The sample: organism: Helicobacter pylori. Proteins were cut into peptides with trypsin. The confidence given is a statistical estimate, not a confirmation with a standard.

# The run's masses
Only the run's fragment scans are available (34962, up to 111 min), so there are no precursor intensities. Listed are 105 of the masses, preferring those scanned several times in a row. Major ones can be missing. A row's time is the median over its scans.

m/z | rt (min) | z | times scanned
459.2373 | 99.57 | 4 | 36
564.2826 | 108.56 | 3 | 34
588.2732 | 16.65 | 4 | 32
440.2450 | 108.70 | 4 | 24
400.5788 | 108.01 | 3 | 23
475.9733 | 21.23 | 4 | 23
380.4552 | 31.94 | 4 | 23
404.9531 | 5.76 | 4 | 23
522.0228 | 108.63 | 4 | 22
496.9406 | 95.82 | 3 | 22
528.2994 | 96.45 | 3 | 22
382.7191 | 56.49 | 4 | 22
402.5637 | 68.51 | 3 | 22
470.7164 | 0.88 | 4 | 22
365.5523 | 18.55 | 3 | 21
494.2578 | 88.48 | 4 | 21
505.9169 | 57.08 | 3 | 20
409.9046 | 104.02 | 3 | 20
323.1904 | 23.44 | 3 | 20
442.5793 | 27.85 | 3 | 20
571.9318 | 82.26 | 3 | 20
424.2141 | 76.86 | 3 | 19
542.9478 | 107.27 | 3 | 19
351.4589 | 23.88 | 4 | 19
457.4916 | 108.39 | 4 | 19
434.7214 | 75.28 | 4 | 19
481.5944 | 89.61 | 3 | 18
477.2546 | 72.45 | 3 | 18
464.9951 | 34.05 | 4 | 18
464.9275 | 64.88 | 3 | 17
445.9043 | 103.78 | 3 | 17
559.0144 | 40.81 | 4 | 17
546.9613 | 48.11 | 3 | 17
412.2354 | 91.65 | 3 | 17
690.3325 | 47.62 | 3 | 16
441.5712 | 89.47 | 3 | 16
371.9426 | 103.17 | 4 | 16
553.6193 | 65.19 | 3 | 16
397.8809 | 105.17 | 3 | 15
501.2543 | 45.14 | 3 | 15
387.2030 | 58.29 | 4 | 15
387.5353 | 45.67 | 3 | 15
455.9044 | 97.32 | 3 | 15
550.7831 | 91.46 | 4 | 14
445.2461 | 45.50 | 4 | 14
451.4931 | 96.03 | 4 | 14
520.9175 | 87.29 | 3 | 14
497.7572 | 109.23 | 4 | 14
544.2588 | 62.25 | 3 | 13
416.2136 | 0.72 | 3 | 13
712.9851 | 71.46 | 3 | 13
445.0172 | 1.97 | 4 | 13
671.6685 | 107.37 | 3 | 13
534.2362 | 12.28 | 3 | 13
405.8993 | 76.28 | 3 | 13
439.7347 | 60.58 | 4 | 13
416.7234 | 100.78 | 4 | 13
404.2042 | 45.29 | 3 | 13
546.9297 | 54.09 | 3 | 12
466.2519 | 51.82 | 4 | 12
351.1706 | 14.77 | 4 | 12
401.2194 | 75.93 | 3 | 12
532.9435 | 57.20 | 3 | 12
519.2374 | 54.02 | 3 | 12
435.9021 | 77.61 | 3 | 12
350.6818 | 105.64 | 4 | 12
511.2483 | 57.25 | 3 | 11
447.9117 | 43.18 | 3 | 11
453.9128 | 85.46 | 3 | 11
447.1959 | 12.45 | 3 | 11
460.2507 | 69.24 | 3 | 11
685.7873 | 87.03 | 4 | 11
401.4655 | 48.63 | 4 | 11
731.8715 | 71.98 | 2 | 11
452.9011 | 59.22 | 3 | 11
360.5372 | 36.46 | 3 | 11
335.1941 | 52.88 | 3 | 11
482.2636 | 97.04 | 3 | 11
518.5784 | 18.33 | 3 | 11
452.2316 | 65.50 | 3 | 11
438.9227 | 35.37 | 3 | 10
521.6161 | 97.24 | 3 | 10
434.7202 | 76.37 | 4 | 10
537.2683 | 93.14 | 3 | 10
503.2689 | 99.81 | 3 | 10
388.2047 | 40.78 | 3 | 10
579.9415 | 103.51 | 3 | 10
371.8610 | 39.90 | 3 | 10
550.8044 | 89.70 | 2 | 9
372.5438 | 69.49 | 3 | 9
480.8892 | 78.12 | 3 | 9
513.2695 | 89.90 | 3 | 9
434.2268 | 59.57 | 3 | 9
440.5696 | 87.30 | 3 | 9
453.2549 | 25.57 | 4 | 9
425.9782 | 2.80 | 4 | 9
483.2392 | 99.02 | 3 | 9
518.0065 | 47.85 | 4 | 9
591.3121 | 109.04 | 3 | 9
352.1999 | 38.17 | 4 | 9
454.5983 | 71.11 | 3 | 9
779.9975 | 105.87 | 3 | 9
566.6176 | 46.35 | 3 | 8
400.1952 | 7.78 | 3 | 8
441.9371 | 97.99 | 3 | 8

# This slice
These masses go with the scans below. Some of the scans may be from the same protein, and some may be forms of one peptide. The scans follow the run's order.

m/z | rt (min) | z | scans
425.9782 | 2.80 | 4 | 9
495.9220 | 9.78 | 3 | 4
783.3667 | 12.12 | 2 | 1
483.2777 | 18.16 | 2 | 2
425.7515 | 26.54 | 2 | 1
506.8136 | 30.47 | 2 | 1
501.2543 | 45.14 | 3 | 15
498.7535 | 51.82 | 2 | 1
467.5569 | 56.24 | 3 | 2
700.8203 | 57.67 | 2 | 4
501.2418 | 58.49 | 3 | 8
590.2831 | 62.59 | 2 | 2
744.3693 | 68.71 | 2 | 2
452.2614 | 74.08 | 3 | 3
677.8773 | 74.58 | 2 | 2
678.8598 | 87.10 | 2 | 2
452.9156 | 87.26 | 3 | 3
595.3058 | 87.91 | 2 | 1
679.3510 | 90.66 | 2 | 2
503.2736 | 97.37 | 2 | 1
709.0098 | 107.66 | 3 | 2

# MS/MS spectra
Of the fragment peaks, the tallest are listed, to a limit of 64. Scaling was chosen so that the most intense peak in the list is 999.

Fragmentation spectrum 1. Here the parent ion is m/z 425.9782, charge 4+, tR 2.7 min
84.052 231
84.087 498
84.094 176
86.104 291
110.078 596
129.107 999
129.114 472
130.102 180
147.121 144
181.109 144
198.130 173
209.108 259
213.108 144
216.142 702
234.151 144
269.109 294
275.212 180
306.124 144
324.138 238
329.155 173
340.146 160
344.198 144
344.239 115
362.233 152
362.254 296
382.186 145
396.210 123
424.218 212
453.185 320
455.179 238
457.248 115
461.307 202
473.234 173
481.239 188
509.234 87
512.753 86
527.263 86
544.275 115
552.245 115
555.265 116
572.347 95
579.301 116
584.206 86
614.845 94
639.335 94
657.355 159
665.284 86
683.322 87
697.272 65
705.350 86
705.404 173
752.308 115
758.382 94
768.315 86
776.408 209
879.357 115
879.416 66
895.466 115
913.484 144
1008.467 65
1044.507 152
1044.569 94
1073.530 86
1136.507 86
Annotation: 275.212: y2+, 344.198: b3+, 362.233: y3+, 457.248: y8++, 461.307: y4+, 473.234: b4+, 544.275: b5+, 572.347: y5-H2O+, 579.301: y10++, 639.335: b6-H2O+, 657.355: b6+, 776.408: y7+, 895.466: y8-H2O+, 913.484: y8+, 1044.507: y9+
Candidates, best first:
1) SKQEALMHADEVSKK, probability 0.99

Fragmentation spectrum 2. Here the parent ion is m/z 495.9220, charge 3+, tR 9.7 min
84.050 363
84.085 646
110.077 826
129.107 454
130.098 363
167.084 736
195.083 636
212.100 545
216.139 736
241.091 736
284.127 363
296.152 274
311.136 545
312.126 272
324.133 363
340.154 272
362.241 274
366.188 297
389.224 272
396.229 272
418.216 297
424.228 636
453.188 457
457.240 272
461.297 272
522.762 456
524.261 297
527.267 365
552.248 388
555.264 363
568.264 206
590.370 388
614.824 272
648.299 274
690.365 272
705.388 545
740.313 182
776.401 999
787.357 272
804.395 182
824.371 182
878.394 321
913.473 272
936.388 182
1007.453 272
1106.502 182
Compared with scan 1, this peptide measures about 215.14 Da lighter. The peaks in common include that scan's y3+, y7+, y8+ and y8++.
Annotation: 311.136: b3-H2O+, 324.133: internal-HAD, 362.241: y3+, 457.240: y8++, 522.762: y9++, 555.264: b5-H2O+, 614.824: y11++, 705.388: y6+, 776.401: y7+, 878.394: b8-H2O+, 913.473: y8+, 1106.502: b10-H2O+
Candidates, best first:
1) QEALMHADEVSKK, probability 0.99

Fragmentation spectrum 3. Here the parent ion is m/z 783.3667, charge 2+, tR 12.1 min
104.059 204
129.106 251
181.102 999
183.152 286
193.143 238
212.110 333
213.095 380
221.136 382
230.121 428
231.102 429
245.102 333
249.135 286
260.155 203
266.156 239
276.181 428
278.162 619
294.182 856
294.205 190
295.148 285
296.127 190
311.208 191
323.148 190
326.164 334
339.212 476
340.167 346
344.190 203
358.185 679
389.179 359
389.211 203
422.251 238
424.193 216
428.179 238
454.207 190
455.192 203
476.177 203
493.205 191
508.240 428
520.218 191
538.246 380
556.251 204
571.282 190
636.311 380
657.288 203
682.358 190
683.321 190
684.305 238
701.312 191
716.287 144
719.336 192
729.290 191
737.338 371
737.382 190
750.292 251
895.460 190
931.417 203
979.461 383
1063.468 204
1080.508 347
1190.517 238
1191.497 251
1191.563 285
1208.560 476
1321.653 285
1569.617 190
Annotation: 245.102: b2+, 294.182: b3-CH4SO+, 340.167: b3-H2O+, 358.185: b3+, 389.179: y3-H2O+, 508.240: y4+, 636.311: y5+, 682.358: internal-PIQTNQ, 683.321: b6-H2O+, 684.305: b6-NH3+, 719.336: y6-H2O+, 737.338: y6+, 979.461: y8+, 1063.468: y9-NH3+, 1080.508: y9+, 1191.563: y10-NH3+, 1208.560: y10+, 1321.653: y11+
Candidates, best first:
1) M[Oxidation]PIQTNQTQTEMK, probability 0.99

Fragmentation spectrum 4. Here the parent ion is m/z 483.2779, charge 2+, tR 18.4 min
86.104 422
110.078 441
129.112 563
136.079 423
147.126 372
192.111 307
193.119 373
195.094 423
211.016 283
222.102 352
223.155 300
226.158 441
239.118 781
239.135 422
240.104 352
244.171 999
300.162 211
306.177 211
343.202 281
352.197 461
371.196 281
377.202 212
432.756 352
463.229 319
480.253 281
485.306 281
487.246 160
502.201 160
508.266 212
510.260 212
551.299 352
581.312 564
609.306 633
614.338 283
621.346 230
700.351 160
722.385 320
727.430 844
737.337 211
Annotation: 239.118: b2+, 352.197: b3+, 371.196: internal-LEGA, 432.756: y8++, 463.229: b4-H2O+, 485.306: y5+, 609.306: b6+, 722.385: b7+, 727.430: y7+
Candidates, best first:
1) THLEGALPK, probability 0.99

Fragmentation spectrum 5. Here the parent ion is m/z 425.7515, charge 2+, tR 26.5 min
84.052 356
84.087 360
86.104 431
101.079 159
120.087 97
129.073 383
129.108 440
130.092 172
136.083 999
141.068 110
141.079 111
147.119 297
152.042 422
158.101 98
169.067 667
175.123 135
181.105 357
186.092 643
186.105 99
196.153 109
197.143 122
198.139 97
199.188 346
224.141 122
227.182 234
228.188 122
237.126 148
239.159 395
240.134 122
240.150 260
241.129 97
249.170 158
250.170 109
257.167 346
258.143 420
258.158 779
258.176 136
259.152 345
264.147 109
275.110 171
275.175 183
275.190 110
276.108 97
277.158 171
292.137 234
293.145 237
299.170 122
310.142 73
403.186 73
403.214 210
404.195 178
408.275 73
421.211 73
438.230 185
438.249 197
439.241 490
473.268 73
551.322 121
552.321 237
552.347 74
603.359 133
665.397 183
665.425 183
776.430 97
Annotation: -
Candidates, best first: not identified

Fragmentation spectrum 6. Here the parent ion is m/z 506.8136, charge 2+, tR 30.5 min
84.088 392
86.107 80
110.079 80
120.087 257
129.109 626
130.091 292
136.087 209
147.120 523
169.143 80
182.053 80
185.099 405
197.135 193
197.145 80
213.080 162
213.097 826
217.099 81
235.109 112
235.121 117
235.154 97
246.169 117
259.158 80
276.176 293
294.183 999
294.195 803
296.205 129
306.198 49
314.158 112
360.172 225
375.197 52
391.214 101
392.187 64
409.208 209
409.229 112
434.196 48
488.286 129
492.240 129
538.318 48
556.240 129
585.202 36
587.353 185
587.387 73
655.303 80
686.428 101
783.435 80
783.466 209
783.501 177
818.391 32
Annotation: 294.183: y5++, 375.197: y3+, 488.286: y4+, 587.353: y5+, 686.428: y6+, 783.466: y7+
Candidates, best first:
1) TKPVVIEAR, probability 0.99

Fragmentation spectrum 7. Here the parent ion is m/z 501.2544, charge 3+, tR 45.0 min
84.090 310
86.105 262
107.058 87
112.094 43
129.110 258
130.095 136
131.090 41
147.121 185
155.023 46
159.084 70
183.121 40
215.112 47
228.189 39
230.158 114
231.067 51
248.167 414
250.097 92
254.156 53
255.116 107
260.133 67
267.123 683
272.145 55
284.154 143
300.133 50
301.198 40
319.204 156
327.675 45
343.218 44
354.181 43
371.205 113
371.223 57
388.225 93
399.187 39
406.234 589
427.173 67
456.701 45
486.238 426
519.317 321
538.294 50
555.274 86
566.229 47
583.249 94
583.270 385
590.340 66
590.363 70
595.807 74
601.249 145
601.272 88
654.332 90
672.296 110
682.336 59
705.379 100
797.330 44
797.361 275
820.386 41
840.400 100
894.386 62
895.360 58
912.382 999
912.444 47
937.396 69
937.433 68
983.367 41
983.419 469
Annotation: 399.187: b7++, 456.701: b8++, 590.340: y5+, 705.379: y6+, 797.361: b7+, 894.386: b8-H2O+, 895.360: b8-NH3+, 912.382: b8+
Candidates, best first:
1) QEALM[Oxidation]HADEVSKK, probability 0.55
2) another sequence or form, probability 0.45

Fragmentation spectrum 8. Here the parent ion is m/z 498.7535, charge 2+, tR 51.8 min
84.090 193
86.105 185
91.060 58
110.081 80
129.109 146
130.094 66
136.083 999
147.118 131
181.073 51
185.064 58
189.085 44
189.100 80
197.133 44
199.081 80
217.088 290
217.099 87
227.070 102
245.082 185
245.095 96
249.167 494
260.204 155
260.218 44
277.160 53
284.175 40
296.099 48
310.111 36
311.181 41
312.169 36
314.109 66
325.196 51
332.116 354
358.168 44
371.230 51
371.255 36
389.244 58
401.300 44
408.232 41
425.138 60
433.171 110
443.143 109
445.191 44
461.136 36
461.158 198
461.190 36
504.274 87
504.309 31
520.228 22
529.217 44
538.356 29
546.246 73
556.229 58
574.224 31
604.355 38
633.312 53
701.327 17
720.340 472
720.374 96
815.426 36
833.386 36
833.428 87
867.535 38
Annotation: 277.160: b2+, 371.230: y3-H2O+, 389.244: y3+, 504.274: y4+, 633.312: y5+, 720.340: y6+, 815.426: y7-H2O+, 833.428: y7+
Candidates, best first:
1) YLSEDEIK, probability 0.90

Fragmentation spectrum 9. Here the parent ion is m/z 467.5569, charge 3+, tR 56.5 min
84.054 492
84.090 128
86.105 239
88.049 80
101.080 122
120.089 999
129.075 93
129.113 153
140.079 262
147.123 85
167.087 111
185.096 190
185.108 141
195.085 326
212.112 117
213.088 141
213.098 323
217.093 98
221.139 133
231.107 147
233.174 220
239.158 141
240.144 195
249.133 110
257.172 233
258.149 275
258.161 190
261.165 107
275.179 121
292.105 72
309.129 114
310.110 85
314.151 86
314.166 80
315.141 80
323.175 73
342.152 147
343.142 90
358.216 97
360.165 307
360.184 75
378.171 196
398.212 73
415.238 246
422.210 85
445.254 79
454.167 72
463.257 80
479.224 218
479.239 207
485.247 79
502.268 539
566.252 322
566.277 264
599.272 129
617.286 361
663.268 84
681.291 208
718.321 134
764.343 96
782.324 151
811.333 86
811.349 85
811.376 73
Annotation: 213.088: b2-H2O+, 258.149: y2-NH3+, 378.171: b3+, 422.210: y3+, 479.224: y4+, 566.252: y5+, 617.286: y6-CH4SO+, 663.268: y6-H2O+, 681.291: y6+, 782.324: y7+
Candidates, best first:
1) ETFLQTDSGM[Oxidation]QK, probability 0.99

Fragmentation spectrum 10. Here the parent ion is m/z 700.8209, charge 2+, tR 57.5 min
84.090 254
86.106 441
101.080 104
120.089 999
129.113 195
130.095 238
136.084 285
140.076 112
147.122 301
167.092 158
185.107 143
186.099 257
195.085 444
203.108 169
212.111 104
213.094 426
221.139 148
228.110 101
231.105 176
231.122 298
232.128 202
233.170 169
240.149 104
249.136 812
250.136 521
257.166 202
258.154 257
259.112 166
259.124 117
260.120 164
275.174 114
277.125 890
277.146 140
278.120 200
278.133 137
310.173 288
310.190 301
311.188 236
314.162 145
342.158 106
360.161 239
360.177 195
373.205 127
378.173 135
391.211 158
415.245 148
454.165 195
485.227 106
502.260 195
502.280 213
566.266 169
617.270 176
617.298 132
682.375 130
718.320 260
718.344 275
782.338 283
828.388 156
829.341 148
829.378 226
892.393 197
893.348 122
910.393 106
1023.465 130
Same neutral mass as scan 9, in a different charge state. Shared peaks include scan 9's b3+, y5+ and y7+.
Annotation: 275.174: y2+, 360.161: b3-H2O+, 378.173: b3+, 566.266: y5+, 718.344: y7-CH4SO+, 782.338: y7+, 892.393: y8-H2O+, 910.393: y8+, 1023.465: y9+
Candidates, best first:
1) ETFLQTDSGM[Oxidation]QK, probability 0.90

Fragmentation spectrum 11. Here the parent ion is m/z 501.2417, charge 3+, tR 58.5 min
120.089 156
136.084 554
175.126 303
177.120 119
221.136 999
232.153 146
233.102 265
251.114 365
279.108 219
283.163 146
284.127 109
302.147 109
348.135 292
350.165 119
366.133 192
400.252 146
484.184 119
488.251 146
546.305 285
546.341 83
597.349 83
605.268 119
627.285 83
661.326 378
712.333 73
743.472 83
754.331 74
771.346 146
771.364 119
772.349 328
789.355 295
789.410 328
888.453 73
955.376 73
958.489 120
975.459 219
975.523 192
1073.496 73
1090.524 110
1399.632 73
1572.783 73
Annotation: 488.251: y8++, 546.305: y4+, 627.285: y10++, 661.326: y5+, 771.364: y6-H2O+, 772.349: y6-NH3+, 888.453: y7+, 1073.496: y9-NH3+, 1090.524: y9+
Candidates, best first:
1) TFYDSVQDENKR, probability 0.99

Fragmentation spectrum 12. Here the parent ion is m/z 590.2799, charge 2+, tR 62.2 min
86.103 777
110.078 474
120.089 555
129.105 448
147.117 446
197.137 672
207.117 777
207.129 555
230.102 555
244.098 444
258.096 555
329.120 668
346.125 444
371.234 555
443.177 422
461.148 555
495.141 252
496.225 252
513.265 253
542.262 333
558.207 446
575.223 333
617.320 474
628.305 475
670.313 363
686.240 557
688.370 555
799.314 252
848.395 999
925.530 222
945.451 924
Annotation: 371.234: y3-NH3+, 461.148: internal-C[Carbamidomethyl]AND, 617.320: y5+, 688.370: y6+, 848.395: y7+, 945.451: y8+
Candidates, best first:
1) SFPC[Carbamidomethyl]ANDQIK, probability 0.90

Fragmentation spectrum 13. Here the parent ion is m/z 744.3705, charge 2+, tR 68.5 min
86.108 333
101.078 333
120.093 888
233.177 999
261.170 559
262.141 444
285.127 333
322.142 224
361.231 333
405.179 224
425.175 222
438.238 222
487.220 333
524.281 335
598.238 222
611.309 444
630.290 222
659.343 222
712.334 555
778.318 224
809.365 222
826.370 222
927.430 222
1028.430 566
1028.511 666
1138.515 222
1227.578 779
Annotation: 262.141: y2+, 524.281: y4+, 611.309: y5+, 809.365: y7-NH3+, 927.430: y8+, 1028.511: y9+, 1227.578: y11+
Candidates, best first:
1) FIAQTTNTSYVDK, probability 0.90

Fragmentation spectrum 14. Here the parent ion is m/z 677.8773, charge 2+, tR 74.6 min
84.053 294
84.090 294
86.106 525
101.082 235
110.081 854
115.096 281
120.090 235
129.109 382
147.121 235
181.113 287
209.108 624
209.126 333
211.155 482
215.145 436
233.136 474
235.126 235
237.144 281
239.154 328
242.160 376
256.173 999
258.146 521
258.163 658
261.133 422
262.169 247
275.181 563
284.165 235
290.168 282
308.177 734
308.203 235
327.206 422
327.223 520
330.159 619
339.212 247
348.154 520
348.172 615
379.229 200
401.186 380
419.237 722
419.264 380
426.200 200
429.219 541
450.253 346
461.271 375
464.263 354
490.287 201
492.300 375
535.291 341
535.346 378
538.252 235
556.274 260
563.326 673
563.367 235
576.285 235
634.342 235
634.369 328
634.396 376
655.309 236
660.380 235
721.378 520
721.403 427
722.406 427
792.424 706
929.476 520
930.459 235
Annotation: 258.146: y2-NH3+, 327.206: b4+, 461.271: y4+, 563.326: b6+, 634.369: b7+, 721.378: y6+, 792.424: y7+, 929.476: y8+
Candidates, best first:
1) AALAVHAPYSVQK, probability 0.90

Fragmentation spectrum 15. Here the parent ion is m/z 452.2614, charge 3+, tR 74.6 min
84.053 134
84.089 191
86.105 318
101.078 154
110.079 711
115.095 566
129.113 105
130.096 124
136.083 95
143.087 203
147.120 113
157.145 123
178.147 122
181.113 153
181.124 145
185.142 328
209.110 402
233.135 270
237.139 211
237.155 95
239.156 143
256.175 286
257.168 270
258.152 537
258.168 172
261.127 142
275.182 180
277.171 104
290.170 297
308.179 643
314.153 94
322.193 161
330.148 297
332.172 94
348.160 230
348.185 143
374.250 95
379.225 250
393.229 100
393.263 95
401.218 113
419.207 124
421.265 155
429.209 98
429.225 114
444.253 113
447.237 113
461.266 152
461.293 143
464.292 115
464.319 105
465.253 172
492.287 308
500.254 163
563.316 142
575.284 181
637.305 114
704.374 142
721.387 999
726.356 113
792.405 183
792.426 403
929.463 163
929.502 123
Same neutral mass as scan 14, in a different charge state and at about the same time. Shared peaks include that scan's y4+, y6+ and y7+.
Annotation: 444.253: y4-NH3+, 461.266: y4+, 465.253: y8++, 704.374: y6-NH3+, 721.387: y6+, 792.426: y7+, 929.502: y8+
Candidates, best first:
1) AALAVHAPYSVQK, probability 0.90

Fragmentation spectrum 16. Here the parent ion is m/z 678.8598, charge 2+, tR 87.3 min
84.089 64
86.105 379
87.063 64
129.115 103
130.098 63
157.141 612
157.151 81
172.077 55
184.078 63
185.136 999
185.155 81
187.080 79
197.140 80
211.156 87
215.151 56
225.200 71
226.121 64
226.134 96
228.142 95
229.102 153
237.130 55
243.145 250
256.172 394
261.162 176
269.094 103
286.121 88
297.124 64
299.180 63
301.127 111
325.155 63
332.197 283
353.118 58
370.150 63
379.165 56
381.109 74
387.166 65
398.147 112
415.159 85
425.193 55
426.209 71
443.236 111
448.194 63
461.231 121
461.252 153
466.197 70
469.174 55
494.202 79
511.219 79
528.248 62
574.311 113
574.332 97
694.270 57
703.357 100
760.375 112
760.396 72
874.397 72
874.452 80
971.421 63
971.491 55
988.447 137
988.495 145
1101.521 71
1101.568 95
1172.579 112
Annotation: 243.145: y2-H2O+, 461.231: y4+, 574.311: y5+, 703.357: y6+, 760.375: y7+, 1172.579: y11+
Candidates, best first:
1) ALALNNGEIEANK, probability 0.90

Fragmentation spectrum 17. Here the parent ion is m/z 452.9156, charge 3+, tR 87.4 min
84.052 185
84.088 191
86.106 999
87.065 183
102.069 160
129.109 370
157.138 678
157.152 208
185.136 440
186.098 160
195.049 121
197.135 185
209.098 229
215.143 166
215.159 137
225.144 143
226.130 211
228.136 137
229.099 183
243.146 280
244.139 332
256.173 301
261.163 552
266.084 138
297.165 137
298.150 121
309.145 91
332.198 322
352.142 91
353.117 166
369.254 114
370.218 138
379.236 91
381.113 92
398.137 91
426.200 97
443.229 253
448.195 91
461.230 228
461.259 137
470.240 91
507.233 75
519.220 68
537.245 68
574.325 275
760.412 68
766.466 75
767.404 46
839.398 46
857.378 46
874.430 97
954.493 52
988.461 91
Annotation: 243.146: y2-H2O+, 332.198: y3+, 369.254: b4+, 443.229: y4-H2O+, 461.230: y4+, 574.325: y5+, 874.430: y8+, 988.461: y9+
Candidates, best first:
1) ALALNNGEIEANK, probability 0.90

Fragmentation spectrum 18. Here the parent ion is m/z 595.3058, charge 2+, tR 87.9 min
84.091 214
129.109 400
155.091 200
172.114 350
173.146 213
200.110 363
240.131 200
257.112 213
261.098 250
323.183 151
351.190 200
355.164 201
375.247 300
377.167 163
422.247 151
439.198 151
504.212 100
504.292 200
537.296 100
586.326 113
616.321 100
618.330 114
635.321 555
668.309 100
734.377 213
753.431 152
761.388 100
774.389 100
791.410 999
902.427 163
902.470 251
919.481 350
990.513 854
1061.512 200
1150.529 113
Annotation: 439.198: b5-NH3+, 635.321: y5+, 668.309: b7-H2O+, 734.377: y6+, 774.389: y7-NH3+, 791.410: y7+, 902.427: y8-NH3+, 919.481: y8+, 990.513: y9+
Candidates, best first:
1) QAAQGVMESLR, probability 0.99

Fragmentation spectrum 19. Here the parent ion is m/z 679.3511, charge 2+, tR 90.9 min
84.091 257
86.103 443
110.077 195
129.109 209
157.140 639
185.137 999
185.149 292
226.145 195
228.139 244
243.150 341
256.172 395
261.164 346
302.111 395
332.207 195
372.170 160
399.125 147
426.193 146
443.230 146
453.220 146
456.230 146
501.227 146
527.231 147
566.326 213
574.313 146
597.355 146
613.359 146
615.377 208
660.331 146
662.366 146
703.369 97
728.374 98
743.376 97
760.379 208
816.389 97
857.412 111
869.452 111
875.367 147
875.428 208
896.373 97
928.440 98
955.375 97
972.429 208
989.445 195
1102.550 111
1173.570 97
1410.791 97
Against scan 16, the neutral mass is about 0.98 Da heavier. The peaks in common include scan 16's y5+, y6+ and y7+. Moved by the same mass: scan 16's y11+ to 1173.570.
Annotation: 443.230: y4-H2O+, 574.313: y5+, 703.369: y6+, 760.379: y7+, 857.412: y8-H2O+, 972.429: y9-NH3+, 989.445: y9+, 1102.550: y10+, 1173.570: y11+
Candidates, best first:
1) ALALNN[Deamidated]GEIEANK, probability 0.75
2) ALALN[Deamidated]NGEIEANK, probability 0.10
3) another sequence or form, probability 0.15
These differ only in where the modification sits.

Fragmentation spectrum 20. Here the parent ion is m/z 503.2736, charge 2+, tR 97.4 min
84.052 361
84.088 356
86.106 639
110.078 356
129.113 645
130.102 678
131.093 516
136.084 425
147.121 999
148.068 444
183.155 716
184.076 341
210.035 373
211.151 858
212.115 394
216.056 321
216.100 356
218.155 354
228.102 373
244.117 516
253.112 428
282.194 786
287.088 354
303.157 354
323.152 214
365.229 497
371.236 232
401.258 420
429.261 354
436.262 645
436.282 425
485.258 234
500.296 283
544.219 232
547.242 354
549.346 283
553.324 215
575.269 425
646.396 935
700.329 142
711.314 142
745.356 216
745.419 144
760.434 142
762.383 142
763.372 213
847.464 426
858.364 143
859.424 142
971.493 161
Annotation: 228.102: b3-H2O+, 436.262: y4+, 549.346: y5+, 646.396: y6+, 760.434: y7+, 847.464: y8+, 859.424: b9+
Candidates, best first:
1) ASSNPLAFAK, probability 0.90

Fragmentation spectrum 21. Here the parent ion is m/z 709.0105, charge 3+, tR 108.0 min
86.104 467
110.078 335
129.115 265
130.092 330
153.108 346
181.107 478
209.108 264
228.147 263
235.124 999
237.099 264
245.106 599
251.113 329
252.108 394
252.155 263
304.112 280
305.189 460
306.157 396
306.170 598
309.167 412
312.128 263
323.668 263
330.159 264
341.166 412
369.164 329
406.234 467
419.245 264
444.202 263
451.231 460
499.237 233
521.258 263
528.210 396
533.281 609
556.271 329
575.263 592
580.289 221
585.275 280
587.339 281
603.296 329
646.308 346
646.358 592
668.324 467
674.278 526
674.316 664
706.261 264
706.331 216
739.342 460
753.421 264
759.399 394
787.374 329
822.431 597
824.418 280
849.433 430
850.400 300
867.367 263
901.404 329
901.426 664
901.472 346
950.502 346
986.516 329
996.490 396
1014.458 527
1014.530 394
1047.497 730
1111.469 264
Annotation: 406.234: y4+, 499.237: b10-NH3++, 521.258: y5+, 668.324: y6+, 787.374: b8+, 850.400: y8-NH3+, 901.426: b9+, 986.516: a10+, 996.490: b10-H2O+, 1014.458: y9+, 1014.530: b10+
Candidates, best first:
1) GSSHPHALNLPM[Oxidation]QAFDASTK, probability 0.90

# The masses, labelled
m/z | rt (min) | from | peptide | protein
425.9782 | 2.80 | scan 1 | SKQEALMHADEVSKK | SPOR domain-containing protein (A0A7K1NY59)
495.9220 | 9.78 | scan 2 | QEALMHADEVSKK | SPOR domain-containing protein (A0A7K1NY59)
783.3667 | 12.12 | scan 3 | M[Oxidation]PIQTNQTQTEMK | SPOR domain-containing protein (A0A7K1NY59)
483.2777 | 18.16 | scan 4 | THLEGALPK | Fibronectin type III domain-containing protein (A0ABD7CEB1)
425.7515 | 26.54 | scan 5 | unlabelled | -
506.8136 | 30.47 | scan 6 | TKPVVIEAR | SPOR domain-containing protein (A0A7K1NY59)
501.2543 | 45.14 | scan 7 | QEALM[Oxidation]HADEVSKK (uncertain) | SPOR domain-containing protein (A0A7K1NY59), if the peptide is right
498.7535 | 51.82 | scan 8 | YLSEDEIK | Adenylosuccinate lyase (A0AAE7P4Q4)
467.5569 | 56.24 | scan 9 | ETFLQTDSGM[Oxidation]QK | SPOR domain-containing protein (A0A7K1NY59)
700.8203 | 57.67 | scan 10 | ETFLQTDSGM[Oxidation]QK | SPOR domain-containing protein (A0A7K1NY59)
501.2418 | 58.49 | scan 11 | TFYDSVQDENKR | ParA family protein (A0A1Q2PBS4)
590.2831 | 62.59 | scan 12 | SFPC[Carbamidomethyl]ANDQIK | D-3-phosphoglycerate dehydrogenase (A0A1V3BLR2)
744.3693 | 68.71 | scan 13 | FIAQTTNTSYVDK | Fibronectin type III domain-containing protein (A0ABD7CEB1)
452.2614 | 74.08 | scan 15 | AALAVHAPYSVQK | Metal-dependent hydrolase (A0A7K1NYB4)
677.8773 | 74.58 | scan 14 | AALAVHAPYSVQK | Metal-dependent hydrolase (A0A7K1NYB4)
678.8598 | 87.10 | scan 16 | ALALNNGEIEANK | a variant or close relative of Metal-dependent hydrolase (A0A7K1NYB4)
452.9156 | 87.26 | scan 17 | ALALNNGEIEANK | a variant or close relative of Metal-dependent hydrolase (A0A7K1NYB4)
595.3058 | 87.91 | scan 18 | QAAQGVMESLR | D-3-phosphoglycerate dehydrogenase (A0A1V3BLR2)
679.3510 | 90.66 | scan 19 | ALALNN[Deamidated]GEIEANK (site uncertain) | a variant or close relative of Metal-dependent hydrolase (A0A7K1NYB4)
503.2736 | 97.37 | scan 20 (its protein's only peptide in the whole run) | ASSNPLAFAK | Periplasmic protein (A0ABD7CCC4) (rests on one peptide)
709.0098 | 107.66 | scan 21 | GSSHPHALNLPM[Oxidation]QAFDASTK | a variant or close relative of D-3-phosphoglycerate dehydrogenase (A0A1V3BLR2)

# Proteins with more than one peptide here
- Scans 1, 2, 3, 6, 9 and 10: 5 peptides of SPOR domain-containing protein (F7218_00255, A0A7K1NY59). These scans cover residues 52-63, 107-119, 245-259 and 261-269 of its 269 residues. Scan 7 may belong here too.
- Scans 4 and 13: 2 peptides of Fibronectin type III domain-containing protein (HGK51_03650, A0ABD7CEB1). These scans cover residues 276-288 and 306-314 of its 415 residues.
- Scans 12, 18 and 21: 3 peptides of D-3-phosphoglycerate dehydrogenase (EGV97_04105, A0A1V3BLR2) or of its close relatives.
- Scans 14, 15, 16, 17 and 19: 2 peptides of Metal-dependent hydrolase (F7218_00820, A0A7K1NYB4) or of its close relatives.